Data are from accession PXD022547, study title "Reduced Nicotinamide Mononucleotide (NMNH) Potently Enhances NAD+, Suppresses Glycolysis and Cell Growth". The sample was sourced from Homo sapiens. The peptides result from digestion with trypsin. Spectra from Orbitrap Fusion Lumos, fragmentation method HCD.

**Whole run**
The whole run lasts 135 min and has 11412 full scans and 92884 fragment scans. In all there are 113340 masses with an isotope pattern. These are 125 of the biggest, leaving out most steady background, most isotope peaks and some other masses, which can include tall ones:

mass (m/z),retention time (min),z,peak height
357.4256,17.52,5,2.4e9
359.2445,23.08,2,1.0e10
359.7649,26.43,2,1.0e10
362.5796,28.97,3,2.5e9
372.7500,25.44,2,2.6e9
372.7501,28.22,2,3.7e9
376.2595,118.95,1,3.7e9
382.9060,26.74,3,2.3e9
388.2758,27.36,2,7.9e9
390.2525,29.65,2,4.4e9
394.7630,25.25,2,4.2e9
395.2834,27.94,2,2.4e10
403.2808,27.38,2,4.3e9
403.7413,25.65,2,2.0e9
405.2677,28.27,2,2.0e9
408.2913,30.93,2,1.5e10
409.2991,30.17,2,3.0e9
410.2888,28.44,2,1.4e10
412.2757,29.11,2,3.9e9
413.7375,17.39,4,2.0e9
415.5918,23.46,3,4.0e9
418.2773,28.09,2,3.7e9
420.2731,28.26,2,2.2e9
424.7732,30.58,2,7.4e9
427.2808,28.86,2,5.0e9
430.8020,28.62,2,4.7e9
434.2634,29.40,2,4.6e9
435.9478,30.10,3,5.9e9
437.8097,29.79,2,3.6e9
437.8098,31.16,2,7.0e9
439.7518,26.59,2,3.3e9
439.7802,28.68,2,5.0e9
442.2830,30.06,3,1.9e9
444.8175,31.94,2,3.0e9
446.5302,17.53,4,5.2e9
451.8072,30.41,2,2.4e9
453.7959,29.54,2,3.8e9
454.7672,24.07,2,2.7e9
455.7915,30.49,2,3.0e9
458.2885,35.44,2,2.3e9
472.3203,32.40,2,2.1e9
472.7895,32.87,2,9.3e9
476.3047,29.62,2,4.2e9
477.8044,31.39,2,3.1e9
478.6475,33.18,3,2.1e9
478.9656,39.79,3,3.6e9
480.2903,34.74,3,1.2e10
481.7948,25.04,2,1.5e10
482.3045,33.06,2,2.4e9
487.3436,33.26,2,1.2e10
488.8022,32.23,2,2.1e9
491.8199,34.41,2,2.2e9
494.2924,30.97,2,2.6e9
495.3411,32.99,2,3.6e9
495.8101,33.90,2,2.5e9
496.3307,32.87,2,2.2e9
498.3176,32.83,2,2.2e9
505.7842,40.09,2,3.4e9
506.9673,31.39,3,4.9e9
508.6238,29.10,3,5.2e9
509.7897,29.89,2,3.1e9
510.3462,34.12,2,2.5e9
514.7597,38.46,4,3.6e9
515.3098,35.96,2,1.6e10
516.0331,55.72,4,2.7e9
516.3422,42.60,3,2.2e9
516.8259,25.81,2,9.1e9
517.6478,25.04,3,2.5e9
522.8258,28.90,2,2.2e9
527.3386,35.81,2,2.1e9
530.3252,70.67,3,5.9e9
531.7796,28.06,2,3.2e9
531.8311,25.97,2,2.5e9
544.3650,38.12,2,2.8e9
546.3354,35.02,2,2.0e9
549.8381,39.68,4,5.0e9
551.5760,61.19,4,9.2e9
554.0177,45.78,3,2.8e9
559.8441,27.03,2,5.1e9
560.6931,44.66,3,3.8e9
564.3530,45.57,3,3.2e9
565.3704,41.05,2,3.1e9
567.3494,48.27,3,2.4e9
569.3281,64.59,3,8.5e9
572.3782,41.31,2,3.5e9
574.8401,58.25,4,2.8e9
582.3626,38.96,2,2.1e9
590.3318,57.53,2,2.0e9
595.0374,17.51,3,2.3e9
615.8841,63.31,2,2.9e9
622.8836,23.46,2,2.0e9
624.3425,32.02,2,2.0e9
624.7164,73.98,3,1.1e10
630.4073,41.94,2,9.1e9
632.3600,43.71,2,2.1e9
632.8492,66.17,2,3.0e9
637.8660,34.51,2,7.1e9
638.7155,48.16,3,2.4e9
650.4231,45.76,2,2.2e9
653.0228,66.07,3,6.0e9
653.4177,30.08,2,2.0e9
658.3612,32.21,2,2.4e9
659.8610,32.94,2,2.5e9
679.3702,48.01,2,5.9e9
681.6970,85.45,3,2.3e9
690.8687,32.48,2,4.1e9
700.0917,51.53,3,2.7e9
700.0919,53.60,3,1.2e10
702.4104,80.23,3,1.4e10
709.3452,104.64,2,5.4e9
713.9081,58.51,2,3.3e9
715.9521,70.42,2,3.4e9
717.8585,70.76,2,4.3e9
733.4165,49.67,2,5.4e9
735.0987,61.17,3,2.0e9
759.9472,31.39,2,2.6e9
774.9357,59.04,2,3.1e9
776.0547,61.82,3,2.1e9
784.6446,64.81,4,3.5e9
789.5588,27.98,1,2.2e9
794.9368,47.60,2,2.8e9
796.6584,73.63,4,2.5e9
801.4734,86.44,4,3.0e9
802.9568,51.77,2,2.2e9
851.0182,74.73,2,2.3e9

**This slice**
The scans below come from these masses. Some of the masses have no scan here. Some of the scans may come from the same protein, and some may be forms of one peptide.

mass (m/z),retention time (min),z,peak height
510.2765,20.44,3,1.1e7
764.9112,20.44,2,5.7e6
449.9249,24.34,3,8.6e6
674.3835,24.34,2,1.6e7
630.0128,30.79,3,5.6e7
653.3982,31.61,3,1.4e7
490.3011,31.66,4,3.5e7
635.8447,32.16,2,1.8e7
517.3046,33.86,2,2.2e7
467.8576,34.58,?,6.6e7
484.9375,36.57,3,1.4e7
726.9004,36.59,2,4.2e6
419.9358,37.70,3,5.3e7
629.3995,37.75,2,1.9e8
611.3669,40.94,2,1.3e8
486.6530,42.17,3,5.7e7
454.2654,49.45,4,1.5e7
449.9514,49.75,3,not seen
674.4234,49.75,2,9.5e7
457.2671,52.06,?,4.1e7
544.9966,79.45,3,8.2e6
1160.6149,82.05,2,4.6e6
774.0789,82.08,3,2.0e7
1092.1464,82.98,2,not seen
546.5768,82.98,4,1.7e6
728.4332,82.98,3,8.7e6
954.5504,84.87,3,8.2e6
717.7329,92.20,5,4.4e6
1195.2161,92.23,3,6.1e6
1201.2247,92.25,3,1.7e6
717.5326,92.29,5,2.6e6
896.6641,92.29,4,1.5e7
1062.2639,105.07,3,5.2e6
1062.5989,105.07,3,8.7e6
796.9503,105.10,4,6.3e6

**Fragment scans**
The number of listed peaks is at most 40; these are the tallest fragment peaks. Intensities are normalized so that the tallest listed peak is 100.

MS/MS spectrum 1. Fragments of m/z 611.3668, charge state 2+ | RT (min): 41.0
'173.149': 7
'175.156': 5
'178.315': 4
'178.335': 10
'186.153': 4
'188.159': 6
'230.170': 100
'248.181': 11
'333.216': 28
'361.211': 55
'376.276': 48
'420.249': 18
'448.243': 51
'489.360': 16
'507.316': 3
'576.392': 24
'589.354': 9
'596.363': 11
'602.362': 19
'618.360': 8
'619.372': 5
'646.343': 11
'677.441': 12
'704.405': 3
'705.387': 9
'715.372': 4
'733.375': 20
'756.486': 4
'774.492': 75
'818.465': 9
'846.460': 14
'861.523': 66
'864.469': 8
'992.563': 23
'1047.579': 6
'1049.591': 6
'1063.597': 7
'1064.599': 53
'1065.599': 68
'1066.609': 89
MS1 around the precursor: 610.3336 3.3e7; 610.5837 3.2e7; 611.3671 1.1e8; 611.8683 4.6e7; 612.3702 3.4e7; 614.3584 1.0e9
Possible sequences: {"[+229.1629]-MSPTSLK[+229.1629]": "99%"}
Protein: 3-hydroxyisobutyryl-CoA hydrolase, mitochondrial (HIBCH, Q6NVY1)
Ion assignments:
'173.149': 7 none
'175.156': 5 none
'178.315': 4 none
'178.335': 10 none
'186.153': 4 none
'188.159': 6 none
'230.170': 100 intact tag
'248.181': 11 none
'333.216': 28 a1
'361.211': 55 b1
'376.276': 48 y1
'420.249': 18 a2
'448.243': 51 b2
'489.360': 16 y2
'507.316': 3 none
'576.392': 24 y3
'589.354': 9 none
'596.363': 11 none
'602.362': 19 p-18^2
'618.360': 8 none
'619.372': 5 none
'646.343': 11 b4
'677.441': 12 y4
'704.405': 3 none
'705.387': 9 none
'715.372': 4 none
'733.375': 20 b5
'756.486': 4 y5-18
'774.492': 75 y5
'818.465': 9 a6
'846.460': 14 b6
'861.523': 66 y6
'864.469': 8 none
'992.563': 23 none
'1047.579': 6 none
'1049.591': 6 none
'1063.597': 7 none
'1064.599': 53 none
'1065.599': 68 none
'1066.609': 89 none

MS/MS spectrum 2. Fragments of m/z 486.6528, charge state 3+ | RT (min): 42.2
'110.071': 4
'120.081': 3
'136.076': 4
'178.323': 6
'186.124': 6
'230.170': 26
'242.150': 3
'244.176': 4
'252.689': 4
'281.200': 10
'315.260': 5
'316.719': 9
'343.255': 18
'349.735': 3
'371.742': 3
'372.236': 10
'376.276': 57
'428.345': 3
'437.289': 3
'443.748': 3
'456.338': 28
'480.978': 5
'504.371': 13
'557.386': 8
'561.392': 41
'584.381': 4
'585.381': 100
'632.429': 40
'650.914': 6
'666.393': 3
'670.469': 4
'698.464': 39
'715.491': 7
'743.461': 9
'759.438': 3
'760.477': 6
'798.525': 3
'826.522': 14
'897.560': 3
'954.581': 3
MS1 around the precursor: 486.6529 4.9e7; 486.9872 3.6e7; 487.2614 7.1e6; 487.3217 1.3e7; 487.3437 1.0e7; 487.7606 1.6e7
Possible sequences: {"[+229.1629]-LIELLRDK[+229.1629]": "99%"}
Protein: FYVE and coiled-coil domain-containing protein 1 (FYCO1, Q9BQS8)
Ion assignments:
'110.071': 4 none
'120.081': 3 none
'136.076': 4 none
'178.323': 6 none
'186.124': 6 none
'230.170': 26 intact tag
'242.150': 3 none
'244.176': 4 none
'252.689': 4 none
'281.200': 10 none
'315.260': 5 a1
'316.719': 9 none
'343.255': 18 b1
'349.735': 3 none
'371.742': 3 y4-18^2
'372.236': 10 y4-17^2
'376.276': 57 y1
'428.345': 3 a2
'437.289': 3 y5^2
'443.748': 3 none
'456.338': 28 b2
'480.978': 5 p-17^3
'504.371': 13 none
'557.386': 8 a3
'561.392': 41 none
'584.381': 4 none
'585.381': 100 b3
'632.429': 40 none
'650.914': 6 none
'666.393': 3 none
'670.469': 4 a4
'698.464': 39 b4
'715.491': 7 none
'743.461': 9 y4-17
'759.438': 3 none
'760.477': 6 none
'798.525': 3 none
'826.522': 14 none
'897.560': 3 none
'954.581': 3 none

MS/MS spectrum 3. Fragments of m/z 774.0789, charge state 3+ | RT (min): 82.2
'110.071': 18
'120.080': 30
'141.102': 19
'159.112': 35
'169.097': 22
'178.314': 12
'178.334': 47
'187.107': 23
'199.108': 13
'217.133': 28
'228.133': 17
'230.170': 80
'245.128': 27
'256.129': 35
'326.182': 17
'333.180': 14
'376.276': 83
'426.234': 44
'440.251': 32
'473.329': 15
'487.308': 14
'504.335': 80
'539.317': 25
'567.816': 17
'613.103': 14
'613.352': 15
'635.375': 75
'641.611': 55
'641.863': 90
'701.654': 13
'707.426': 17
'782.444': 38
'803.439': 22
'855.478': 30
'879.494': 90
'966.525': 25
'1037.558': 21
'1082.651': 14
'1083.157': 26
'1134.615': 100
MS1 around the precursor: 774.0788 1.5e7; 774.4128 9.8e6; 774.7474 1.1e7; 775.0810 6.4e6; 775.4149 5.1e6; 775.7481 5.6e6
Possible sequences: {"SVLC[+57.0215]STPTINIPASPFMQK[+229.1629]": "99%"}
Protein: Lymphokine-activated killer T-cell-originated protein kinase (PBK, Q96KB5)
Ion assignments:
'110.071': 18 none
'120.080': 30 imm(F)
'141.102': 19 none
'159.112': 35 a2
'169.097': 22 b2-18
'178.314': 12 none
'178.334': 47 none
'187.107': 23 b2
'199.108': 13 int TP
'217.133': 28 int PF-28
'228.133': 17 int IN
'230.170': 80 intact tag
'245.128': 27 int PF
'256.129': 35 int PAS
'326.182': 17 none
'333.180': 14 none
'376.276': 83 y1
'426.234': 44 int PTIN
'440.251': 32 y5^2
'473.329': 15 none
'487.308': 14 y2-17
'504.335': 80 y2
'539.317': 25 int PTINI
'567.816': 17 y8^2
'613.103': 14 none
'613.352': 15 none
'635.375': 75 y3
'641.611': 55 none
'641.863': 90 none
'701.654': 13 none
'707.426': 17 none
'782.444': 38 y4
'803.439': 22 none
'855.478': 30 none
'879.494': 90 y5
'966.525': 25 y6
'1037.558': 21 y7
'1082.651': 14 none
'1083.157': 26 none
'1134.615': 100 y8

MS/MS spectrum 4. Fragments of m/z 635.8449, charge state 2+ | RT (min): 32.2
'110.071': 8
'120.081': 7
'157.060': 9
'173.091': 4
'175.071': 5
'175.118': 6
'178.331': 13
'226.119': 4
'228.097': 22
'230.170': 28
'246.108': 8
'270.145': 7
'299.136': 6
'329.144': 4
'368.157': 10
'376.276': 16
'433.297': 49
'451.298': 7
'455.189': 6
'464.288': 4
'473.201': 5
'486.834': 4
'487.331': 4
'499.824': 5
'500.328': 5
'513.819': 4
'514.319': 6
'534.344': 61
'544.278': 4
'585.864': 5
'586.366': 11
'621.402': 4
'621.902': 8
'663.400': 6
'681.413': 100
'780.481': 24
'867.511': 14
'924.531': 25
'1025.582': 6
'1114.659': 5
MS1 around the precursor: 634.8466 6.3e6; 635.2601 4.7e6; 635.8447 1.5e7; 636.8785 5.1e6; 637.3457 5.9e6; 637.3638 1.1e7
Possible sequences: {"SSATGSVFTGK[+229.1629]": "99%"}
Protein: Trans-3-hydroxy-L-proline dehydratase (L3HYPDH, Q96EM0)
Ion assignments:
'110.071': 8 none
'120.081': 7 imm(F)
'157.060': 9 b2-18
'173.091': 4 int AT
'175.071': 5 b2
'175.118': 6 none
'178.331': 13 none
'226.119': 4 none
'228.097': 22 b3-18
'230.170': 28 intact tag
'246.108': 8 b3
'270.145': 7 none
'299.136': 6 none
'329.144': 4 b4-18
'368.157': 10 none
'376.276': 16 y1
'433.297': 49 y2
'451.298': 7 none
'455.189': 6 none
'464.288': 4 none
'473.201': 5 b6-18
'486.834': 4 none
'487.331': 4 none
'499.824': 5 none
'500.328': 5 none
'513.819': 4 none
'514.319': 6 none
'534.344': 61 y3
'544.278': 4 none
'585.864': 5 none
'586.366': 11 none
'621.402': 4 none
'621.902': 8 none
'663.400': 6 y4-18
'681.413': 100 y4
'780.481': 24 y5
'867.511': 14 y6
'924.531': 25 y7
'1025.582': 6 y8
'1114.659': 5 none

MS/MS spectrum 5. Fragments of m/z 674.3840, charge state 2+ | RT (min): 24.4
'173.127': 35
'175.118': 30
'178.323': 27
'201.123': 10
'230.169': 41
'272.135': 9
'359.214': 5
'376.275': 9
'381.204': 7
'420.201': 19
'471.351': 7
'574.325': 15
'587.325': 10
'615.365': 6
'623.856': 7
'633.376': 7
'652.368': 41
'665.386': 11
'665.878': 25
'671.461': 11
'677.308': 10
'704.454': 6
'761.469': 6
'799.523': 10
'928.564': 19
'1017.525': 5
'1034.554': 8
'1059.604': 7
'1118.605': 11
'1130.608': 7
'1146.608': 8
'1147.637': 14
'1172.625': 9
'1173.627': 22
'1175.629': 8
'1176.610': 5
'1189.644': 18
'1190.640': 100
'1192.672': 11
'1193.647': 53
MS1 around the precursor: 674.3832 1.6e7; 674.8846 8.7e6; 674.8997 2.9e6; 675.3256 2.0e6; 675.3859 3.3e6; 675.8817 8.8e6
Possible sequences: {"TVLK[+229.1629]QEMNR": "99%"}
Protein: N-alpha-acetyltransferase 15, NatA auxiliary subunit (NAA15, Q9BXJ9)
Ion assignments:
'173.127': 35 a2
'175.118': 30 y1
'178.323': 27 none
'201.123': 10 b2
'230.169': 41 intact tag
'272.135': 9 y2-17
'359.214': 5 none
'376.275': 9 none
'381.204': 7 none
'420.201': 19 y3
'471.351': 7 none
'574.325': 15 y7^2
'587.325': 10 b8^2
'615.365': 6 int K[+229.1629]QE
'623.856': 7 y8^2
'633.376': 7 none
'652.368': 41 none
'665.386': 11 none
'665.878': 25 none
'671.461': 11 b4
'677.308': 10 y5
'704.454': 6 none
'761.469': 6 none
'799.523': 10 b5
'928.564': 19 b6
'1017.525': 5 y6-17
'1034.554': 8 y6
'1059.604': 7 b7
'1118.605': 11 none
'1130.608': 7 y7-17
'1146.608': 8 none
'1147.637': 14 y7
'1172.625': 9 none
'1173.627': 22 none
'1175.629': 8 none
'1176.610': 5 none
'1189.644': 18 none
'1190.640': 100 none
'1192.672': 11 none
'1193.647': 53 none

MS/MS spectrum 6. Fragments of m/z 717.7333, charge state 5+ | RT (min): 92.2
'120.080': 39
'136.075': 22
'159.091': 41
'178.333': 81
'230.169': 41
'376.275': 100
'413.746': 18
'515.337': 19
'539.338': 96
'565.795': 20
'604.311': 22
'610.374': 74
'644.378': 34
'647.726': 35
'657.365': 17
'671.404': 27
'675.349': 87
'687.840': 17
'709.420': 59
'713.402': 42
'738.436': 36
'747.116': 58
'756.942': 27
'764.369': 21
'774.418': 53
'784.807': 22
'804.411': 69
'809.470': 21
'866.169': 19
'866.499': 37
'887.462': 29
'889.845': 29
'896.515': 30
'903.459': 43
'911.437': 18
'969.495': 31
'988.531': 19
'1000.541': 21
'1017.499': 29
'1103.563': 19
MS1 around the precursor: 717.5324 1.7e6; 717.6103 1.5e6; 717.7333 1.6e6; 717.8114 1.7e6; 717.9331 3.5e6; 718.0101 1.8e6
Possible sequences: {"[+229.1629]-EGTSAVENLNEMQC[+57.0215]MWFQTEC[+57.0215]AQAYK[+229.1629] via the M+1 peak": "90%"}
Protein: N-alpha-acetyltransferase 15, NatA auxiliary subunit (NAA15, Q9BXJ9)
Ion assignments:
'120.080': 39 imm(F)
'136.075': 22 imm(Y)
'159.091': 41 imm(W)
'178.333': 81 none
'230.169': 41 intact tag
'376.275': 100 y1
'413.746': 18 none
'515.337': 19 none
'539.338': 96 y2
'565.795': 20 none
'604.311': 22 b4
'610.374': 74 y3
'644.378': 34 none
'647.726': 35 none
'657.365': 17 none
'671.404': 27 none
'675.349': 87 b5
'687.840': 17 none
'709.420': 59 none
'713.402': 42 none
'738.436': 36 y4
'747.116': 58 none
'756.942': 27 none
'764.369': 21 none
'774.418': 53 b6
'784.807': 22 none
'804.411': 69 none
'809.470': 21 y5
'866.169': 19 none
'866.499': 37 none
'887.462': 29 none
'889.845': 29 none
'896.515': 30 none
'903.459': 43 b7
'911.437': 18 none
'969.495': 31 y6
'988.531': 19 none
'1000.541': 21 none
'1017.499': 29 b8
'1103.563': 19 none

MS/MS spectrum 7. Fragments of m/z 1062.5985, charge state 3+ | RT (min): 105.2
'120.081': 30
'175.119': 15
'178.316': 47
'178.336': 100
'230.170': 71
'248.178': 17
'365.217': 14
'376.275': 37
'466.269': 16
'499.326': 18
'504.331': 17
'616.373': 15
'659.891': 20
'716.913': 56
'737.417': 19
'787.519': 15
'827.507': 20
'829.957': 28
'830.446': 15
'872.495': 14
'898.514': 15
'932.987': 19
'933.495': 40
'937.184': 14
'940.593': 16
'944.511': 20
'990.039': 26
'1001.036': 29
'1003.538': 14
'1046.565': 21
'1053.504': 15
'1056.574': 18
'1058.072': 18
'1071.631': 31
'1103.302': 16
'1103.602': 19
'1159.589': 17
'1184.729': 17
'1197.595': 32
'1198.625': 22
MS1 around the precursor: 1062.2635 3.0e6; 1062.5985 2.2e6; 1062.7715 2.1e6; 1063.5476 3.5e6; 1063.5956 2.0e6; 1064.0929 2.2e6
Possible sequences: {"[+229.1629]-AEK[+229.1629]PLFSSNPELDNLMIQAIQVLR via the M+1 peak": "90%"}
Protein: Homeobox protein Meis1 (MEIS1, O00470) (or a close relative)
Ion assignments:
'120.081': 30 imm(F)
'175.119': 15 y1
'178.316': 47 none
'178.336': 100 none
'230.170': 71 intact tag
'248.178': 17 none
'365.217': 14 none
'376.275': 37 none
'466.269': 16 none
'499.326': 18 b5^2
'504.331': 17 none
'616.373': 15 b7^2
'659.891': 20 b8^2
'716.913': 56 b9^2
'737.417': 19 none
'787.519': 15 none
'827.507': 20 y7
'829.957': 28 b11^2
'830.446': 15 none
'872.495': 14 none
'898.514': 15 none
'932.987': 19 none
'933.495': 40 none
'937.184': 14 none
'940.593': 16 y8
'944.511': 20 none
'990.039': 26 none
'1001.036': 29 b14^2
'1003.538': 14 none
'1046.565': 21 none
'1053.504': 15 none
'1056.574': 18 p-17^3
'1058.072': 18 none
'1071.631': 31 y9
'1103.302': 16 none
'1103.602': 19 none
'1159.589': 17 none
'1184.729': 17 y10
'1197.595': 32 none
'1198.625': 22 none

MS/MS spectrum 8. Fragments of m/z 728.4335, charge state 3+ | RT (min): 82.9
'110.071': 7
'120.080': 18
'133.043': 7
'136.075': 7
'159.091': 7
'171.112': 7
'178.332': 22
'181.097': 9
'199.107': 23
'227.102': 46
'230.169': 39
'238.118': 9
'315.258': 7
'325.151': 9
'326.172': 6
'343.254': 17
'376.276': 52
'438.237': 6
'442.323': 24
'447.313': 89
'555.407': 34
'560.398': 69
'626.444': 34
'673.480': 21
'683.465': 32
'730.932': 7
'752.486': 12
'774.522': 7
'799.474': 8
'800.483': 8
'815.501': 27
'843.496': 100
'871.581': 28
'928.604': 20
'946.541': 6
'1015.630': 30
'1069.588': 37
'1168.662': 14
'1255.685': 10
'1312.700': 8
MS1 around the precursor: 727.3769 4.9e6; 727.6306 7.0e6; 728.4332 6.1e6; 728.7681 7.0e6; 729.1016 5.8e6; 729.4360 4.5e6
Possible sequences: {"[+229.1629]-IVLAGC[+57.0215]PEVSGPTLLAK[+229.1629]": "99%"}
Protein: Trans-3-hydroxy-L-proline dehydratase (L3HYPDH, Q96EM0)
Ion assignments:
'110.071': 7 none
'120.080': 18 none
'133.043': 7 imm(C(cam))
'136.075': 7 none
'159.091': 7 none
'171.112': 7 int PT-28
'178.332': 22 none
'181.097': 9 int PT-18
'199.107': 23 int PT
'227.102': 46 int PE
'230.169': 39 intact tag
'238.118': 9 none
'315.258': 7 a1
'325.151': 9 none
'326.172': 6 int PEV
'343.254': 17 b1
'376.276': 52 y1
'438.237': 6 none
'442.323': 24 b2
'447.313': 89 y2
'555.407': 34 b3
'560.398': 69 y3
'626.444': 34 b4
'673.480': 21 y4
'683.465': 32 b5
'730.932': 7 none
'752.486': 12 none
'774.522': 7 y5
'799.474': 8 none
'800.483': 8 none
'815.501': 27 a6
'843.496': 100 b6
'871.581': 28 y6
'928.604': 20 y7
'946.541': 6 none
'1015.630': 30 y8
'1069.588': 37 b8
'1168.662': 14 b9
'1255.685': 10 b10
'1312.700': 8 none

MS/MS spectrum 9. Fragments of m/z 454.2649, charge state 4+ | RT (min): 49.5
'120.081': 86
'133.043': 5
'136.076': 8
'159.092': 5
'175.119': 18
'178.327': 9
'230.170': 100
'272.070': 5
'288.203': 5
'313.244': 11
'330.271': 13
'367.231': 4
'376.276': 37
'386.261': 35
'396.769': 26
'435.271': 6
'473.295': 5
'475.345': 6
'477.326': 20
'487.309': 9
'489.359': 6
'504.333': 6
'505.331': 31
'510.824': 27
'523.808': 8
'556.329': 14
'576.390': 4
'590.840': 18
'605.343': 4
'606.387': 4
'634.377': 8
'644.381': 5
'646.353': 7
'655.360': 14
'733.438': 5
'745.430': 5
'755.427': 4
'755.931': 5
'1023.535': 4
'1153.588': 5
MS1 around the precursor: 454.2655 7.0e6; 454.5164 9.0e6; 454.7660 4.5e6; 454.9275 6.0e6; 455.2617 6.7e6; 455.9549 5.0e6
Possible sequences: {"FK[+229.1629]EC[+57.0215]LDK[+229.1629]FLR": "99%"}
Protein: N-alpha-acetyltransferase 15, NatA auxiliary subunit (NAA15, Q9BXJ9)
Ion assignments:
'120.081': 86 imm(F)
'133.043': 5 imm(C(cam))
'136.076': 8 none
'159.092': 5 none
'175.119': 18 y1
'178.327': 9 none
'230.170': 100 intact tag
'272.070': 5 none
'288.203': 5 y2
'313.244': 11 none
'330.271': 13 none
'367.231': 4 none
'376.276': 37 none
'386.261': 35 none
'396.769': 26 y4^2
'435.271': 6 y3
'473.295': 5 int DK[+229.1629]
'475.345': 6 none
'477.326': 20 none
'487.309': 9 int K[+229.1629]E
'489.359': 6 none
'504.333': 6 none
'505.331': 31 b2
'510.824': 27 y6^2
'523.808': 8 none
'556.329': 14 y9^3
'576.390': 4 none
'590.840': 18 y7^2
'605.343': 4 none
'606.387': 4 a3
'634.377': 8 b3
'644.381': 5 none
'646.353': 7 y8-18^2
'655.360': 14 y8^2
'733.438': 5 none
'745.430': 5 none
'755.427': 4 none
'755.931': 5 none
'1023.535': 4 none
'1153.588': 5 none

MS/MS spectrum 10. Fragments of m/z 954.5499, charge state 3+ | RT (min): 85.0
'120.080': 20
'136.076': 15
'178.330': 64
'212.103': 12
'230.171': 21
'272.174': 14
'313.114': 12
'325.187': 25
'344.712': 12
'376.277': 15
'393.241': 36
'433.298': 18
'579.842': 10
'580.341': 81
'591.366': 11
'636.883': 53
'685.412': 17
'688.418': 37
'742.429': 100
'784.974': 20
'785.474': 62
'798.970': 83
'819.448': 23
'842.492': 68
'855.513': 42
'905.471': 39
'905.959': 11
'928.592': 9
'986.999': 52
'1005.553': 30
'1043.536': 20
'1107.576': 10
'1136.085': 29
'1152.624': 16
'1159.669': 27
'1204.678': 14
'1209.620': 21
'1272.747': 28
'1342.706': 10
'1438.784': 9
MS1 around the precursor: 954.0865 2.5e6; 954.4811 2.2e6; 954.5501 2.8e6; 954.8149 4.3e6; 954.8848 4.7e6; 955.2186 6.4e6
Possible sequences: {"[+229.1629]-K[+229.1629]SLEGADLPNLLFYGPPGTGK[+229.1629]": "99%"}
Protein: Replication factor C subunit 4 (RFC4, P35249)
Ion assignments:
'120.080': 20 imm(F)
'136.076': 15 imm(Y)
'178.330': 64 none
'212.103': 12 int PN
'230.171': 21 intact tag
'272.174': 14 none
'313.114': 12 none
'325.187': 25 int LPN
'344.712': 12 y5^2
'376.277': 15 y1
'393.241': 36 y6^2
'433.298': 18 y2
'579.842': 10 none
'580.341': 81 b7^2
'591.366': 11 y4
'636.883': 53 b8^2
'685.412': 17 b9^2
'688.418': 37 y5
'742.429': 100 b10^2
'784.974': 20 none
'785.474': 62 y6
'798.970': 83 b11^2
'819.448': 23 none
'842.492': 68 y7
'855.513': 42 b12^2
'905.471': 39 none
'905.959': 11 none
'928.592': 9 none
'986.999': 52 none
'1005.553': 30 y8
'1043.536': 20 none
'1107.576': 10 none
'1136.085': 29 none
'1152.624': 16 y9
'1159.669': 27 b7
'1204.678': 14 none
'1209.620': 21 none
'1272.747': 28 b8
'1342.706': 10 none
'1438.784': 9 none

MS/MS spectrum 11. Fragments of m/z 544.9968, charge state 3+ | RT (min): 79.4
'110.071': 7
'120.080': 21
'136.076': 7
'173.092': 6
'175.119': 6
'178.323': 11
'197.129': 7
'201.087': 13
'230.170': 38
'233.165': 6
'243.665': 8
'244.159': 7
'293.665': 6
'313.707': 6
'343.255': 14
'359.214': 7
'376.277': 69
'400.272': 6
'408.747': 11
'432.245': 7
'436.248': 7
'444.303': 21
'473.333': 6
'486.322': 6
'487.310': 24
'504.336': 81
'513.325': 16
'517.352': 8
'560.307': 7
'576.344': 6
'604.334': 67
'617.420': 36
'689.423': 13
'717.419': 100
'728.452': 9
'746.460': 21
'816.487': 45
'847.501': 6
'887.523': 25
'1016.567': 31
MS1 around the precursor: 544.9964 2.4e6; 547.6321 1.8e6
Possible sequences: {"[+229.1629]-LTC[+57.0215]LVAELQK[+229.1629]": "99%"}
Protein: FYVE and coiled-coil domain-containing protein 1 (FYCO1, Q9BQS8)
Ion assignments:
'110.071': 7 none
'120.080': 21 none
'136.076': 7 none
'173.092': 6 int AE-28
'175.119': 6 none
'178.323': 11 none
'197.129': 7 none
'201.087': 13 int AE
'230.170': 38 intact tag
'233.165': 6 none
'243.665': 8 none
'244.159': 7 y2-17^2
'293.665': 6 none
'313.707': 6 none
'343.255': 14 b1
'359.214': 7 none
'376.277': 69 y1
'400.272': 6 none
'408.747': 11 none
'432.245': 7 none
'436.248': 7 none
'444.303': 21 b2
'473.333': 6 none
'486.322': 6 y2-18
'487.310': 24 y2-17
'504.336': 81 y2
'513.325': 16 none
'517.352': 8 none
'560.307': 7 none
'576.344': 6 a3
'604.334': 67 b3
'617.420': 36 y3
'689.423': 13 a4
'717.419': 100 b4
'728.452': 9 y4-18
'746.460': 21 y4
'816.487': 45 b5
'847.501': 6 none
'887.523': 25 b6
'1016.567': 31 b7

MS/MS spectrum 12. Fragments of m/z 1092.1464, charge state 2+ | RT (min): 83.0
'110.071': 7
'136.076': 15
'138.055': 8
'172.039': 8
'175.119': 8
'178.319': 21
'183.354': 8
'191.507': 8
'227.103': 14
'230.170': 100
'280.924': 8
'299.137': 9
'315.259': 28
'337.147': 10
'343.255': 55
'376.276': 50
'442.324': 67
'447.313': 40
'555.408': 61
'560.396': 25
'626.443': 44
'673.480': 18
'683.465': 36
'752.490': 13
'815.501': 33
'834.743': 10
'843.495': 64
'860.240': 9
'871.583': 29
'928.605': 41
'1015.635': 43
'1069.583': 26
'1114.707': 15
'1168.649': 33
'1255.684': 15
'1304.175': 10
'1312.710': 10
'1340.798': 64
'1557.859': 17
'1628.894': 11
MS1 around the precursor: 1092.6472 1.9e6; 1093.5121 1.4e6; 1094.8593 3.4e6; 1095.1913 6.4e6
The same neutral mass as scan 8, at another charge and at about the same time. Recurring here: scan 8's b10, y1, y2, y3, y4, y6, y7 and y8.
Possible sequences: {"[+229.1629]-IVLAGC[+57.0215]PEVSGPTLLAK[+229.1629]": "99%"}
Protein: Trans-3-hydroxy-L-proline dehydratase (L3HYPDH, Q96EM0)
Ion assignments:
'110.071': 7 none
'136.076': 15 none
'138.055': 8 none
'172.039': 8 none
'175.119': 8 none
'178.319': 21 none
'183.354': 8 none
'191.507': 8 none
'227.103': 14 int PE
'230.170': 100 intact tag
'280.924': 8 none
'299.137': 9 none
'315.259': 28 a1
'337.147': 10 none
'343.255': 55 b1
'376.276': 50 y1
'442.324': 67 b2
'447.313': 40 y2
'555.408': 61 b3
'560.396': 25 y3
'626.443': 44 b4
'673.480': 18 y4
'683.465': 36 b5
'752.490': 13 none
'815.501': 33 a6
'834.743': 10 none
'843.495': 64 b6
'860.240': 9 none
'871.583': 29 y6
'928.605': 41 y7
'1015.635': 43 y8
'1069.583': 26 b8
'1114.707': 15 y9
'1168.649': 33 b9
'1255.684': 15 b10
'1304.175': 10 none
'1312.710': 10 b11
'1340.798': 64 y11
'1557.859': 17 y13
'1628.894': 11 y14

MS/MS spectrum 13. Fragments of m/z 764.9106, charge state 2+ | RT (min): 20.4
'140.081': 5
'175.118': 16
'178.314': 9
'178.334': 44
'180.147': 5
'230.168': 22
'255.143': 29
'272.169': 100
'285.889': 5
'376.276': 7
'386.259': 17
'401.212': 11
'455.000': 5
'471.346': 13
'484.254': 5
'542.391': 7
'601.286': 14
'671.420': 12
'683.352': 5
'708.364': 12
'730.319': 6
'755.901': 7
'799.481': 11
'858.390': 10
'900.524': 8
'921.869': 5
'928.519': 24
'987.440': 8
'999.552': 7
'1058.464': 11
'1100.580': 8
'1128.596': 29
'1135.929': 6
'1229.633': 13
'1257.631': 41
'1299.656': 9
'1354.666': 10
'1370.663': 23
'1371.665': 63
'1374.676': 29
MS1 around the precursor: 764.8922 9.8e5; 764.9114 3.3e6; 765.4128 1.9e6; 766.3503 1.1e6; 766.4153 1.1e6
Possible sequences: {"LK[+229.1629]AEQEAEEPR": "99%"}
Protein: SH2 domain-containing protein 4A (SH2D4A, Q9H788)
Ion assignments:
'140.081': 5 none
'175.118': 16 y1
'178.314': 9 none
'178.334': 44 none
'180.147': 5 none
'230.168': 22 intact tag
'255.143': 29 y2-17
'272.169': 100 y2
'285.889': 5 none
'376.276': 7 none
'386.259': 17 none
'401.212': 11 y3
'455.000': 5 none
'471.346': 13 b2
'484.254': 5 none
'542.391': 7 b3
'601.286': 14 y5
'671.420': 12 b4
'683.352': 5 none
'708.364': 12 y10^2
'730.319': 6 y6
'755.901': 7 p-18^2
'799.481': 11 b5
'858.390': 10 y7
'900.524': 8 a6
'921.869': 5 none
'928.519': 24 b6
'987.440': 8 y8
'999.552': 7 b7
'1058.464': 11 y9
'1100.580': 8 none
'1128.596': 29 b8
'1135.929': 6 none
'1229.633': 13 none
'1257.631': 41 b9
'1299.656': 9 none
'1354.666': 10 b10
'1370.663': 23 none
'1371.665': 63 none
'1374.676': 29 none

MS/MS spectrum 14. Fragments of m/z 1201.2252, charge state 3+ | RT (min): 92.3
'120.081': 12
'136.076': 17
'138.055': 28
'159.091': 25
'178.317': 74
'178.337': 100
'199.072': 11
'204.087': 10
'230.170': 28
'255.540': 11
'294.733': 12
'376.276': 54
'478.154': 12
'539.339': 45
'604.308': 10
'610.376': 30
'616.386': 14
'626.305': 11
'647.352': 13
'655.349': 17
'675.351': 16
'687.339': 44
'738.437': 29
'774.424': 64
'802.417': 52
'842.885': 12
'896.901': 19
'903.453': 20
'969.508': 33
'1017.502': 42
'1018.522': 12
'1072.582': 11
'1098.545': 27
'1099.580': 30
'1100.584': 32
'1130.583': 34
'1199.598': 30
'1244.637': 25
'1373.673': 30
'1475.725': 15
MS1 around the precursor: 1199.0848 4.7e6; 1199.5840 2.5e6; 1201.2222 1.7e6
Possible sequences: {"[+229.1629]-EGTSAVENLNEMQC[+57.0215]M[+15.9949]WFQTEC[+57.0215]AQAYK[+229.1629] via the M+2 peak": "70%", "[+229.1629]-EGTSAVENLNEM[+15.9949]QC[+57.0215]MWFQTEC[+57.0215]AQAYK[+229.1629] via the M+2 peak": "15%"}
Protein: N-alpha-acetyltransferase 15, NatA auxiliary subunit (NAA15, Q9BXJ9)
Ion assignments (first sequence):
'120.081': 12 imm(F)
'136.076': 17 imm(Y)
'138.055': 28 none
'159.091': 25 imm(W)
'178.317': 74 none
'178.337': 100 none
'199.072': 11 none
'204.087': 10 none
'230.170': 28 intact tag
'255.540': 11 none
'294.733': 12 none
'376.276': 54 y1
'478.154': 12 none
'539.339': 45 y2
'604.308': 10 b4
'610.376': 30 y3
'616.386': 14 none
'626.305': 11 none
'647.352': 13 a5
'655.349': 17 none
'675.351': 16 b5
'687.339': 44 none
'738.437': 29 y4
'774.424': 64 b6
'802.417': 52 none
'842.885': 12 none
'896.901': 19 none
'903.453': 20 b7
'969.508': 33 y6
'1017.502': 42 b8
'1018.522': 12 none
'1072.582': 11 none
'1098.545': 27 y7
'1099.580': 30 none
'1100.584': 32 none
'1130.583': 34 b9
'1199.598': 30 y8
'1244.637': 25 b10
'1373.673': 30 b11
'1475.725': 15 none

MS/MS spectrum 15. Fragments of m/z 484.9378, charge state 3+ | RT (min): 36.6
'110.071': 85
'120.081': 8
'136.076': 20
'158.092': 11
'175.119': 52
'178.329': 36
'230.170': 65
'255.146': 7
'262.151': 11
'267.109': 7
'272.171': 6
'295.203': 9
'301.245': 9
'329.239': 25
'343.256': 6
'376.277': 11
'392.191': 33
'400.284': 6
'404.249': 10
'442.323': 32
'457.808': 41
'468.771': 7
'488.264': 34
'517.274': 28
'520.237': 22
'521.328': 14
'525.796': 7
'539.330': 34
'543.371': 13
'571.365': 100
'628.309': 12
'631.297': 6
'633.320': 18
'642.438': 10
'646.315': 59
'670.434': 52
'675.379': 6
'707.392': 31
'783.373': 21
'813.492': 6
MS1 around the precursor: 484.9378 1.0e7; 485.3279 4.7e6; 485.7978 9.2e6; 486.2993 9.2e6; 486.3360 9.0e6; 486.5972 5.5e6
Possible sequences: {"[+229.1629]-VLEVHENLDR": "99%"}
Protein: Coiled-coil domain-containing protein 85C (CCDC85C, A6NKD9)
Ion assignments:
'110.071': 85 imm(H)
'120.081': 8 none
'136.076': 20 none
'158.092': 11 y1-17
'175.119': 52 y1
'178.329': 36 none
'230.170': 65 intact tag
'255.146': 7 none
'262.151': 11 none
'267.109': 7 int HE
'272.171': 6 none
'295.203': 9 none
'301.245': 9 a1
'329.239': 25 b1
'343.256': 6 none
'376.277': 11 none
'392.191': 33 y6^2
'400.284': 6 none
'404.249': 10 b5^2
'442.323': 32 b2
'457.808': 41 none
'468.771': 7 b6^2
'488.264': 34 none
'517.274': 28 y4
'520.237': 22 none
'521.328': 14 none
'525.796': 7 b7^2
'539.330': 34 none
'543.371': 13 a3
'571.365': 100 b3
'628.309': 12 y5-18
'631.297': 6 none
'633.320': 18 none
'642.438': 10 a4
'646.315': 59 y5
'670.434': 52 b4
'675.379': 6 none
'707.392': 31 none
'783.373': 21 y6
'813.492': 6 none

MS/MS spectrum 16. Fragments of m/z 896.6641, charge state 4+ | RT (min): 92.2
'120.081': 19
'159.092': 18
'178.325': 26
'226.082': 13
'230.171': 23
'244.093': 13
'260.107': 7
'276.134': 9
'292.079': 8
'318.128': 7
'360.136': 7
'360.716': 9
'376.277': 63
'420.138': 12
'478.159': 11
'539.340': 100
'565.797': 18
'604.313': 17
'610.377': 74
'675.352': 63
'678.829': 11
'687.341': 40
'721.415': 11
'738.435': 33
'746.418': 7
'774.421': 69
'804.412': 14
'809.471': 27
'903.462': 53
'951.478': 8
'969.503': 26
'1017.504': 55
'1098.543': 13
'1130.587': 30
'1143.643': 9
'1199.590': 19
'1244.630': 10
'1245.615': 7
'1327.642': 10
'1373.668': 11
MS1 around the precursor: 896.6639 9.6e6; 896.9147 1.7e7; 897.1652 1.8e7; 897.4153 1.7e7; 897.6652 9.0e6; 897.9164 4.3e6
Possible sequences: {"[+229.1629]-EGTSAVENLNEMQC[+57.0215]MWFQTEC[+57.0215]AQAYK[+229.1629]": "99%"}
Protein: N-alpha-acetyltransferase 15, NatA auxiliary subunit (NAA15, Q9BXJ9)
Ion assignments:
'120.081': 19 imm(F)
'159.092': 18 imm(W)
'178.325': 26 none
'226.082': 13 int EN-18
'230.171': 23 intact tag
'244.093': 13 int EN
'260.107': 7 int MQ
'276.134': 9 int FQ
'292.079': 8 int C[+57.0215]M
'318.128': 7 int MW
'360.136': 7 int C[+57.0215]AQ
'360.716': 9 none
'376.277': 63 y1
'420.138': 12 int MQC[+57.0215]
'478.159': 11 int C[+57.0215]MW
'539.340': 100 y2
'565.797': 18 none
'604.313': 17 b4
'610.377': 74 y3
'675.352': 63 b5
'678.829': 11 none
'687.341': 40 none
'721.415': 11 y4-17
'738.435': 33 y4
'746.418': 7 none
'774.421': 69 b6
'804.412': 14 none
'809.471': 27 y5
'903.462': 53 b7
'951.478': 8 none
'969.503': 26 y6
'1017.504': 55 b8
'1098.543': 13 y7
'1130.587': 30 b9
'1143.643': 9 none
'1199.590': 19 y8
'1244.630': 10 b10
'1245.615': 7 none
'1327.642': 10 y9
'1373.668': 11 b11

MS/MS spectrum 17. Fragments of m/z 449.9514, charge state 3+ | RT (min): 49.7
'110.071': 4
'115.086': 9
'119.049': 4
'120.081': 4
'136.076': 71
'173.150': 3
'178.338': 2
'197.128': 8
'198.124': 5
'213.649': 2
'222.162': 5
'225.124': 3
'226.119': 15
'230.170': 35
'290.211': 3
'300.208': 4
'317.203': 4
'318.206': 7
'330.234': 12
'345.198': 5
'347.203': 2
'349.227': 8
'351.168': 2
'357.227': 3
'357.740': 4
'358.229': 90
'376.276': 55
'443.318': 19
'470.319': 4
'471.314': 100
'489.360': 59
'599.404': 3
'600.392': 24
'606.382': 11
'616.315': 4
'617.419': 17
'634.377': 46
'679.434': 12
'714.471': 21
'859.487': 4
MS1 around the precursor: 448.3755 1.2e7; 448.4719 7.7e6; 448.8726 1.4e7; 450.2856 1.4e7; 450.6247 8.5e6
Possible sequences: {"[+229.1629]-QIYPQLK[+229.1629]": "99%"}
Protein: 3-hydroxyisobutyryl-CoA hydrolase, mitochondrial (HIBCH, Q6NVY1)
Ion assignments:
'110.071': 4 none
'115.086': 9 none
'119.049': 4 none
'120.081': 4 none
'136.076': 71 imm(Y)
'173.150': 3 none
'178.338': 2 none
'197.128': 8 none
'198.124': 5 int PQ-28
'213.649': 2 none
'222.162': 5 none
'225.124': 3 none
'226.119': 15 int PQ
'230.170': 35 intact tag
'290.211': 3 none
'300.208': 4 none
'317.203': 4 none
'318.206': 7 none
'330.234': 12 a1
'345.198': 5 none
'347.203': 2 none
'349.227': 8 y4-17^2
'351.168': 2 none
'357.227': 3 none
'357.740': 4 y4^2
'358.229': 90 b1
'376.276': 55 y1
'443.318': 19 a2
'470.319': 4 none
'471.314': 100 b2
'489.360': 59 y2
'599.404': 3 none
'600.392': 24 y3-17
'606.382': 11 a3
'616.315': 4 none
'617.419': 17 y3
'634.377': 46 b3
'679.434': 12 none
'714.471': 21 y4
'859.487': 4 b5

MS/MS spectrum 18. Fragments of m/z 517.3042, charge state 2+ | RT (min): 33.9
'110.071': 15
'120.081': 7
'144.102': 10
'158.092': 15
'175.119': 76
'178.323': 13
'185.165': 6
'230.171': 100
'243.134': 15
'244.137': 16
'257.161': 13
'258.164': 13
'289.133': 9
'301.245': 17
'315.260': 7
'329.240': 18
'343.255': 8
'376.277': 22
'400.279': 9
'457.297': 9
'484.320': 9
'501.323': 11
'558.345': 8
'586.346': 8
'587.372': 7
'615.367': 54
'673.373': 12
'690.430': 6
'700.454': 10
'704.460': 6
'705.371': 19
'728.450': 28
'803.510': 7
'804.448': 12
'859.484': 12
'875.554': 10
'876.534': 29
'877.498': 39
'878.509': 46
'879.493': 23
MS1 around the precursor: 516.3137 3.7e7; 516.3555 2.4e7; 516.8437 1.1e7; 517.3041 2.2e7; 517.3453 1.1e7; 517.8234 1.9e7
Possible sequences: {"[+229.1629]-VATNIMR": "98%"}
Protein: Homeobox protein Meis1 (MEIS1, O00470) (or a close relative)
Ion assignments:
'110.071': 15 none
'120.081': 7 none
'144.102': 10 none
'158.092': 15 y1-17
'175.119': 76 y1
'178.323': 13 none
'185.165': 6 none
'230.171': 100 intact tag
'243.134': 15 none
'244.137': 16 none
'257.161': 13 none
'258.164': 13 none
'289.133': 9 y2-17
'301.245': 17 a1
'315.260': 7 none
'329.240': 18 b1
'343.255': 8 none
'376.277': 22 none
'400.279': 9 b2
'457.297': 9 none
'484.320': 9 none
'501.323': 11 b3
'558.345': 8 none
'586.346': 8 none
'587.372': 7 a4
'615.367': 54 b4
'673.373': 12 none
'690.430': 6 none
'700.454': 10 a5
'704.460': 6 none
'705.371': 19 y6
'728.450': 28 b5
'803.510': 7 none
'804.448': 12 none
'859.484': 12 b6
'875.554': 10 none
'876.534': 29 none
'877.498': 39 none
'878.509': 46 none
'879.493': 23 none

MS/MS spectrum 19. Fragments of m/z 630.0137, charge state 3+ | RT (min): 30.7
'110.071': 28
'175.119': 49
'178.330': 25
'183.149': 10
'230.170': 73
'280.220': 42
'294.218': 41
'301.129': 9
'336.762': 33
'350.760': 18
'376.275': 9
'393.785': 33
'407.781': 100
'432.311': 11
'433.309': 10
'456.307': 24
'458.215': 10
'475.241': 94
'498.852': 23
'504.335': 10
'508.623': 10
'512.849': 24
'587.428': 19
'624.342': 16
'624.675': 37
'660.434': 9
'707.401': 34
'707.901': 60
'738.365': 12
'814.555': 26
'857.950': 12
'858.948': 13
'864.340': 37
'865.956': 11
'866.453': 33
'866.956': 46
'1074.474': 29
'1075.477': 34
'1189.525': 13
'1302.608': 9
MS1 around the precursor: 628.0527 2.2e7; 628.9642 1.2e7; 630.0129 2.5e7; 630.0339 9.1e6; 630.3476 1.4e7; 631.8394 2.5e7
Possible sequences: {"[+229.1629]-K[+229.1629]INPIC[+57.0215]NDHYR": "99%"}
Protein: Lymphokine-activated killer T-cell-originated protein kinase (PBK, Q96KB5)
Ion assignments:
'110.071': 28 imm(H)
'175.119': 49 y1
'178.330': 25 none
'183.149': 10 none
'230.170': 73 intact tag
'280.220': 42 none
'294.218': 41 b1^2
'301.129': 9 int HY
'336.762': 33 none
'350.760': 18 b2^2
'376.275': 9 none
'393.785': 33 none
'407.781': 100 b3^2
'432.311': 11 none
'433.309': 10 none
'456.307': 24 b4^2
'458.215': 10 y3-17
'475.241': 94 y3
'498.852': 23 none
'504.335': 10 b5-17^2
'508.623': 10 none
'512.849': 24 b5^2
'587.428': 19 b1
'624.342': 16 p-17^3
'624.675': 37 none
'660.434': 9 none
'707.401': 34 b8^2
'707.901': 60 none
'738.365': 12 none
'814.555': 26 b3
'857.950': 12 none
'858.948': 13 none
'864.340': 37 y6
'865.956': 11 none
'866.453': 33 none
'866.956': 46 none
'1074.474': 29 y8
'1075.477': 34 y8 iso1
'1189.525': 13 none
'1302.608': 9 none

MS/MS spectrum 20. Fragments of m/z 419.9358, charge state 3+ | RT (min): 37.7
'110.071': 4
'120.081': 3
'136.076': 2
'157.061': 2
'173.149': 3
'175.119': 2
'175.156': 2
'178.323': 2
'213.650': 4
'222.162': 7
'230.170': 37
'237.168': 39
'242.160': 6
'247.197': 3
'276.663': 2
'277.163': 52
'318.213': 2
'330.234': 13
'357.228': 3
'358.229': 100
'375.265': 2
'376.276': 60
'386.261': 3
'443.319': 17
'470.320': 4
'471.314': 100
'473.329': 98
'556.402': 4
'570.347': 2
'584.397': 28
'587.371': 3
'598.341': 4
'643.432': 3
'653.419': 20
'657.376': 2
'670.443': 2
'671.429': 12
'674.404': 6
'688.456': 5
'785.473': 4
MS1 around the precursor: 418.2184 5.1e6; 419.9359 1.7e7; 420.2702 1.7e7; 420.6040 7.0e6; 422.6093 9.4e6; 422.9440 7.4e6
Possible sequences: {"[+229.1629]-QILSNPK[+229.1629]": "99%"}
Protein: N-alpha-acetyltransferase 15, NatA auxiliary subunit (NAA15, Q9BXJ9)
Ion assignments:
'110.071': 4 none
'120.081': 3 none
'136.076': 2 none
'157.061': 2 none
'173.149': 3 none
'175.119': 2 none
'175.156': 2 none
'178.323': 2 none
'213.650': 4 none
'222.162': 7 none
'230.170': 37 intact tag
'237.168': 39 y2^2
'242.160': 6 none
'247.197': 3 none
'276.663': 2 none
'277.163': 52 none
'318.213': 2 none
'330.234': 13 a1
'357.228': 3 none
'358.229': 100 b1
'375.265': 2 none
'376.276': 60 y1
'386.261': 3 none
'443.319': 17 a2
'470.320': 4 none
'471.314': 100 b2
'473.329': 98 y2
'556.402': 4 a3
'570.347': 2 y3-17
'584.397': 28 b3
'587.371': 3 y3
'598.341': 4 none
'643.432': 3 a4
'653.419': 20 b4-18
'657.376': 2 y4-17
'670.443': 2 none
'671.429': 12 b4
'674.404': 6 y4
'688.456': 5 none
'785.473': 4 b5

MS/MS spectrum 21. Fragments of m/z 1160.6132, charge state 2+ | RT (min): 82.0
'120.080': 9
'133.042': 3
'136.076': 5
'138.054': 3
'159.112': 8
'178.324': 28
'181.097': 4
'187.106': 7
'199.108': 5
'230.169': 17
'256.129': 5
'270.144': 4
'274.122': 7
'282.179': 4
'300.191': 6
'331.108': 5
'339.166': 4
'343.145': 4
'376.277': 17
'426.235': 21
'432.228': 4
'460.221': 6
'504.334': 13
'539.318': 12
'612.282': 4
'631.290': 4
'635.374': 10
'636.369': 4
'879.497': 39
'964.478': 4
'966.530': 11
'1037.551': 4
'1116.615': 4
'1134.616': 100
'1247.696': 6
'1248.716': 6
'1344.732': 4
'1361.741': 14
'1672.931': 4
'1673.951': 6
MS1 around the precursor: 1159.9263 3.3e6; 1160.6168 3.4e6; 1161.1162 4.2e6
The same neutral mass as scan 3, in a different charge state and at about the same time. Shared peaks include that scan's b2, y1, y2, y3, y5, y6, y7 and y8.
Possible sequences: {"SVLC[+57.0215]STPTINIPASPFMQK[+229.1629]": "99%"}
Protein: Lymphokine-activated killer T-cell-originated protein kinase (PBK, Q96KB5)
Ion assignments:
'120.080': 9 imm(F)
'133.042': 3 imm(C(cam))
'136.076': 5 none
'138.054': 3 none
'159.112': 8 a2
'178.324': 28 none
'181.097': 4 int TP-18
'187.106': 7 b2
'199.108': 5 int TP
'230.169': 17 intact tag
'256.129': 5 int PAS
'270.144': 4 none
'274.122': 7 int LC[+57.0215]
'282.179': 4 b3-18
'300.191': 6 b3
'331.108': 5 none
'339.166': 4 none
'343.145': 4 none
'376.277': 17 y1
'426.235': 21 int PTIN
'432.228': 4 a4
'460.221': 6 b4
'504.334': 13 y2
'539.318': 12 int PTINI
'612.282': 4 none
'631.290': 4 int PASPFM
'635.374': 10 y3
'636.369': 4 int PTINIP
'879.497': 39 y5
'964.478': 4 none
'966.530': 11 y6
'1037.551': 4 y7
'1116.615': 4 y8-18
'1134.616': 100 y8
'1247.696': 6 y9
'1248.716': 6 none
'1344.732': 4 y10-17
'1361.741': 14 y10
'1672.931': 4 y13
'1673.951': 6 none

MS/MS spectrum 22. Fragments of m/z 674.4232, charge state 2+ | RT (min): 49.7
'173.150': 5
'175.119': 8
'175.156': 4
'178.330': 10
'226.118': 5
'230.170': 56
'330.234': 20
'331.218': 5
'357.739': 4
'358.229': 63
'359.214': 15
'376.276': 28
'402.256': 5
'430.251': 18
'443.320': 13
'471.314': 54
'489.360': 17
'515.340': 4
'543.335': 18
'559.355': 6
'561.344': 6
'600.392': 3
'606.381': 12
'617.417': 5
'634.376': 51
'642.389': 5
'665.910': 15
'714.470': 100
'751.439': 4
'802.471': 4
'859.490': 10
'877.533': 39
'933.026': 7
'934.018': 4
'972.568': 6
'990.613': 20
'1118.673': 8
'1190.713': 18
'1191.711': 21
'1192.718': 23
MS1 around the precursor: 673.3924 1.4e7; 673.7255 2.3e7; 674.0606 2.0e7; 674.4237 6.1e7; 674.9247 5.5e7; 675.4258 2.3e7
The same neutral mass as scan 17, at another charge and at about the same time. The peaks in common include scan 17's b2, b3, b5, y1, y2, y3, y4 and y4^2.
Possible sequences: {"[+229.1629]-QIYPQLK[+229.1629]": "99%"}
Protein: 3-hydroxyisobutyryl-CoA hydrolase, mitochondrial (HIBCH, Q6NVY1)
Ion assignments:
'173.150': 5 none
'175.119': 8 none
'175.156': 4 none
'178.330': 10 none
'226.118': 5 int PQ
'230.170': 56 intact tag
'330.234': 20 a1
'331.218': 5 none
'357.739': 4 y4^2
'358.229': 63 b1
'359.214': 15 none
'376.276': 28 y1
'402.256': 5 none
'430.251': 18 none
'443.320': 13 a2
'471.314': 54 b2
'489.360': 17 y2
'515.340': 4 none
'543.335': 18 none
'559.355': 6 none
'561.344': 6 none
'600.392': 3 y3-17
'606.381': 12 a3
'617.417': 5 y3
'634.376': 51 b3
'642.389': 5 none
'665.910': 15 p-17^2
'714.470': 100 y4
'751.439': 4 none
'802.471': 4 none
'859.490': 10 b5
'877.533': 39 y5
'933.026': 7 none
'934.018': 4 none
'972.568': 6 b6
'990.613': 20 y6
'1118.673': 8 none
'1190.713': 18 none
'1191.711': 21 none
'1192.718': 23 none

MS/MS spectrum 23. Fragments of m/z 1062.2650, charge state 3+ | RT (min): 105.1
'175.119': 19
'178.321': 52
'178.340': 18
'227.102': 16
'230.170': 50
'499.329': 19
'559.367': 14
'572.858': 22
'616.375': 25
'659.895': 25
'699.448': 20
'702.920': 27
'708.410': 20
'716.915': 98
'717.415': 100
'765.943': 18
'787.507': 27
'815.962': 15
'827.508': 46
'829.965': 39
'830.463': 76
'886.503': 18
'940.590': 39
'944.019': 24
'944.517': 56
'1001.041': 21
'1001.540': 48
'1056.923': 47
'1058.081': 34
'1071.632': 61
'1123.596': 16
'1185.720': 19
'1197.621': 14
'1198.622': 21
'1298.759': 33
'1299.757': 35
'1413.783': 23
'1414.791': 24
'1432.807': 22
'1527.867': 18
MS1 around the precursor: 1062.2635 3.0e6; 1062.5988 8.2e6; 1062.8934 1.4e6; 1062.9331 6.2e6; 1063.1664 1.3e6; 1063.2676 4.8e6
Possible sequences: {"[+229.1629]-AEK[+229.1629]PLFSSNPELDNLMIQAIQVLR": "99%"}
Protein: Homeobox protein Meis1 (MEIS1, O00470) (or a close relative)
Ion assignments:
'175.119': 19 y1
'178.321': 52 none
'178.340': 18 none
'227.102': 16 int PE
'230.170': 50 intact tag
'499.329': 19 b5^2
'559.367': 14 none
'572.858': 22 b6^2
'616.375': 25 b7^2
'659.895': 25 b8^2
'699.448': 20 y6
'702.920': 27 none
'708.410': 20 b9-17^2
'716.915': 98 b9^2
'717.415': 100 b9^2 iso1
'765.943': 18 none
'787.507': 27 b3
'815.962': 15 none
'827.508': 46 y7
'829.965': 39 b11^2
'830.463': 76 b11^2 iso1
'886.503': 18 b12^2
'940.590': 39 y8
'944.019': 24 b13^2
'944.517': 56 none
'1001.041': 21 b14^2
'1001.540': 48 b14^2 iso1
'1056.923': 47 none
'1058.081': 34 none
'1071.632': 61 y9
'1123.596': 16 none
'1185.720': 19 none
'1197.621': 14 none
'1198.622': 21 none
'1298.759': 33 y11
'1299.757': 35 y11 iso1
'1413.783': 23 y12
'1414.791': 24 b9-18
'1432.807': 22 b9
'1527.867': 18 none

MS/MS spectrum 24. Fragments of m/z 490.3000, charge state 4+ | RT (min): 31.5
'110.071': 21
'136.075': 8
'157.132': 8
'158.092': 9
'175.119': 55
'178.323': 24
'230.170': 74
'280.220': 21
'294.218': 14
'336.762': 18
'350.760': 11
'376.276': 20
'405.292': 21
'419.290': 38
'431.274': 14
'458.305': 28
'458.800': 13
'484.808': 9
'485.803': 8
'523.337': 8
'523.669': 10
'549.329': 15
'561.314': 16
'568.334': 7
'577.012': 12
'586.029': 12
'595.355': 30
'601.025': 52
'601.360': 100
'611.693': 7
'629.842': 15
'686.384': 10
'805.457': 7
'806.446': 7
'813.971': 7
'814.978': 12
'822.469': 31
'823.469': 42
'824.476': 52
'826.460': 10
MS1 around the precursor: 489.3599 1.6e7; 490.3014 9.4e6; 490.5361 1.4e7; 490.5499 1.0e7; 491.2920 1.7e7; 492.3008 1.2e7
Possible sequences: {"[+229.1629]-K[+229.1629]LHMELK[+229.1629]SER": "99%"}
Protein: Rho-associated protein kinase 2 (ROCK2, O75116)
Ion assignments:
'110.071': 21 imm(H)
'136.075': 8 none
'157.132': 8 none
'158.092': 9 y1-17
'175.119': 55 y1
'178.323': 24 none
'230.170': 74 intact tag
'280.220': 21 none
'294.218': 14 b1^2
'336.762': 18 none
'350.760': 11 b2^2
'376.276': 20 none
'405.292': 21 none
'419.290': 38 b3^2
'431.274': 14 y5^2
'458.305': 28 none
'458.800': 13 none
'484.808': 9 b4^2
'485.803': 8 p-18^4
'523.337': 8 b7^3
'523.669': 10 b7^3 iso1
'549.329': 15 b5^2
'561.314': 16 y7^2
'568.334': 7 none
'577.012': 12 none
'586.029': 12 none
'595.355': 30 none
'601.025': 52 none
'601.360': 100 none
'611.693': 7 none
'629.842': 15 y8^2
'686.384': 10 y9^2
'805.457': 7 none
'806.446': 7 none
'813.971': 7 none
'814.978': 12 none
'822.469': 31 none
'823.469': 42 none
'824.476': 52 none
'826.460': 10 none

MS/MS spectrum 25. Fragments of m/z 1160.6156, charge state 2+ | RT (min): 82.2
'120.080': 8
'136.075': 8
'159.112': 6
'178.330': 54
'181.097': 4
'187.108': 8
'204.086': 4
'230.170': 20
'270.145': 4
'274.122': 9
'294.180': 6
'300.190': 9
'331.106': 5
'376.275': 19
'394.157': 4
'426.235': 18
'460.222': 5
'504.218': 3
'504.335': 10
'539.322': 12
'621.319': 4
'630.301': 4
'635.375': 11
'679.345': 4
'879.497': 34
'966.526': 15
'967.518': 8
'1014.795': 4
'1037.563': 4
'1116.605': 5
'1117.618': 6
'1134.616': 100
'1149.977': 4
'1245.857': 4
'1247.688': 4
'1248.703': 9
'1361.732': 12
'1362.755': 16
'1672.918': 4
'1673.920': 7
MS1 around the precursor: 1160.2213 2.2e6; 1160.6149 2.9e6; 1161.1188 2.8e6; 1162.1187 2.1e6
Same neutral mass as scan 3, in a different charge state and at about the same time. Recurring here: that scan's b2, y1, y2, y3, y5, y6, y7 and y8.
Possible sequences: {"SVLC[+57.0215]STPTINIPASPFMQK[+229.1629]": "99%"}
Protein: Lymphokine-activated killer T-cell-originated protein kinase (PBK, Q96KB5)
Ion assignments:
'120.080': 8 imm(F)
'136.075': 8 none
'159.112': 6 a2
'178.330': 54 none
'181.097': 4 none
'187.108': 8 b2
'204.086': 4 none
'230.170': 20 intact tag
'270.145': 4 none
'274.122': 9 int LC[+57.0215]
'294.180': 6 none
'300.190': 9 b3
'331.106': 5 none
'376.275': 19 y1
'394.157': 4 none
'426.235': 18 int PTIN
'460.222': 5 b4
'504.218': 3 none
'504.335': 10 y2
'539.322': 12 int PTINI
'621.319': 4 none
'630.301': 4 none
'635.375': 11 y3
'679.345': 4 none
'879.497': 34 y5
'966.526': 15 y6
'967.518': 8 none
'1014.795': 4 none
'1037.563': 4 y7
'1116.605': 5 y8-18
'1117.618': 6 y8-18 iso1
'1134.616': 100 y8
'1149.977': 4 none
'1245.857': 4 none
'1247.688': 4 none
'1248.703': 9 none
'1361.732': 12 y10
'1362.755': 16 none
'1672.918': 4 y13
'1673.920': 7 y13 iso1

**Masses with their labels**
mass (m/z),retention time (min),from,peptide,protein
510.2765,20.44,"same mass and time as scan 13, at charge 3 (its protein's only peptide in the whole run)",LK[+229.1629]AEQEAEEPR,SH2D4A (rests on one peptide)
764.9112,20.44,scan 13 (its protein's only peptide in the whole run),LK[+229.1629]AEQEAEEPR,SH2D4A (rests on one peptide)
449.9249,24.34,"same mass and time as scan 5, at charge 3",TVLK[+229.1629]QEMNR,NAA15
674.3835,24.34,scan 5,TVLK[+229.1629]QEMNR,NAA15
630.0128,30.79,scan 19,[+229.1629]-K[+229.1629]INPIC[+57.0215]NDHYR,PBK
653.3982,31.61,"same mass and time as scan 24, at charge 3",[+229.1629]-K[+229.1629]LHMELK[+229.1629]SER,ROCK2
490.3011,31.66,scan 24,[+229.1629]-K[+229.1629]LHMELK[+229.1629]SER,ROCK2
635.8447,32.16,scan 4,SSATGSVFTGK[+229.1629],L3HYPDH
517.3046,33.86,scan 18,[+229.1629]-VATNIMR,MEIS1 (or a close relative)
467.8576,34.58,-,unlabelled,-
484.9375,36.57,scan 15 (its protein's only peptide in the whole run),[+229.1629]-VLEVHENLDR,CCDC85C (rests on one peptide)
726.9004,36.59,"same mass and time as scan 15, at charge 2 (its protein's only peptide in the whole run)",[+229.1629]-VLEVHENLDR,CCDC85C (rests on one peptide)
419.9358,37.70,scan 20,[+229.1629]-QILSNPK[+229.1629],NAA15
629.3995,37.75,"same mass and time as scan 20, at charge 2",[+229.1629]-QILSNPK[+229.1629],NAA15
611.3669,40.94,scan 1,[+229.1629]-MSPTSLK[+229.1629],HIBCH
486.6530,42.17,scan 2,[+229.1629]-LIELLRDK[+229.1629],FYCO1
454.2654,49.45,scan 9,FK[+229.1629]EC[+57.0215]LDK[+229.1629]FLR,NAA15
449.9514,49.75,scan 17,[+229.1629]-QIYPQLK[+229.1629],HIBCH
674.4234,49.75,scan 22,[+229.1629]-QIYPQLK[+229.1629],HIBCH
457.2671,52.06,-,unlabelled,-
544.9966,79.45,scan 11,[+229.1629]-LTC[+57.0215]LVAELQK[+229.1629],FYCO1
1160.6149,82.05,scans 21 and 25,SVLC[+57.0215]STPTINIPASPFMQK[+229.1629],PBK
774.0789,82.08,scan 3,SVLC[+57.0215]STPTINIPASPFMQK[+229.1629],PBK
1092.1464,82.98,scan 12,[+229.1629]-IVLAGC[+57.0215]PEVSGPTLLAK[+229.1629],L3HYPDH
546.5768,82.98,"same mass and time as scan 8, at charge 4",[+229.1629]-IVLAGC[+57.0215]PEVSGPTLLAK[+229.1629],L3HYPDH
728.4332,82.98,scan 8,[+229.1629]-IVLAGC[+57.0215]PEVSGPTLLAK[+229.1629],L3HYPDH
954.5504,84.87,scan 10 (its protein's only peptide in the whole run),[+229.1629]-K[+229.1629]SLEGADLPNLLFYGPPGTGK[+229.1629],RFC4 (rests on one peptide)
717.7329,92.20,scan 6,[+229.1629]-EGTSAVENLNEMQC[+57.0215]MWFQTEC[+57.0215]AQAYK[+229.1629] via the M+1 peak,NAA15
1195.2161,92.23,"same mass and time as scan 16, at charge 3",[+229.1629]-EGTSAVENLNEMQC[+57.0215]MWFQTEC[+57.0215]AQAYK[+229.1629],NAA15
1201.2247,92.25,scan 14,[+229.1629]-EGTSAVENLNEMQC[+57.0215]M[+15.9949]WFQTEC[+57.0215]AQAYK[+229.1629] via the M+2 peak (site uncertain),NAA15
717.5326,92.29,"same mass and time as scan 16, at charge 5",[+229.1629]-EGTSAVENLNEMQC[+57.0215]MWFQTEC[+57.0215]AQAYK[+229.1629],NAA15
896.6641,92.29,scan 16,[+229.1629]-EGTSAVENLNEMQC[+57.0215]MWFQTEC[+57.0215]AQAYK[+229.1629],NAA15
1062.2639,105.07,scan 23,[+229.1629]-AEK[+229.1629]PLFSSNPELDNLMIQAIQVLR,MEIS1 (or a close relative)
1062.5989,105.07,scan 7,[+229.1629]-AEK[+229.1629]PLFSSNPELDNLMIQAIQVLR via the M+1 peak,MEIS1 (or a close relative)
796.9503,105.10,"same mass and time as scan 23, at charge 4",[+229.1629]-AEK[+229.1629]PLFSSNPELDNLMIQAIQVLR,MEIS1 (or a close relative)

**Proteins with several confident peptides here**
- Scans 1, 17 and 22: 2 peptides of 3-hydroxyisobutyryl-CoA hydrolase, mitochondrial (HIBCH, Q6NVY1). These scans cover residues 67-73 and 302-308 of its 386 residues.
- Scans 2 and 11: 2 peptides of FYVE and coiled-coil domain-containing protein 1 (FYCO1, Q9BQS8). These scans cover residues 291-300 and 1141-1148 of its 1478 residues.
- Scans 3, 19, 21 and 25: 2 peptides of Lymphokine-activated killer T-cell-originated protein kinase (PBK, Q96KB5). These scans cover residues 19-37 and 65-75 of its 322 residues.
- Scans 4, 8 and 12: 2 peptides of Trans-3-hydroxy-L-proline dehydratase (L3HYPDH, Q96EM0). These scans cover residues 34-50 and 300-310 of its 354 residues.
- Scans 5, 6, 9, 14, 16 and 20: 4 peptides of N-alpha-acetyltransferase 15, NatA auxiliary subunit (NAA15, Q9BXJ9). These scans cover residues 35-41, 306-315, 471-496 and 732-740 of its 866 residues.
- Scans 7, 18 and 23: 2 peptides of Homeobox protein Meis1 (MEIS1, O00470). These scans cover residues 130-153 and 282-288 of its 390 residues. Each could also come from a close relative.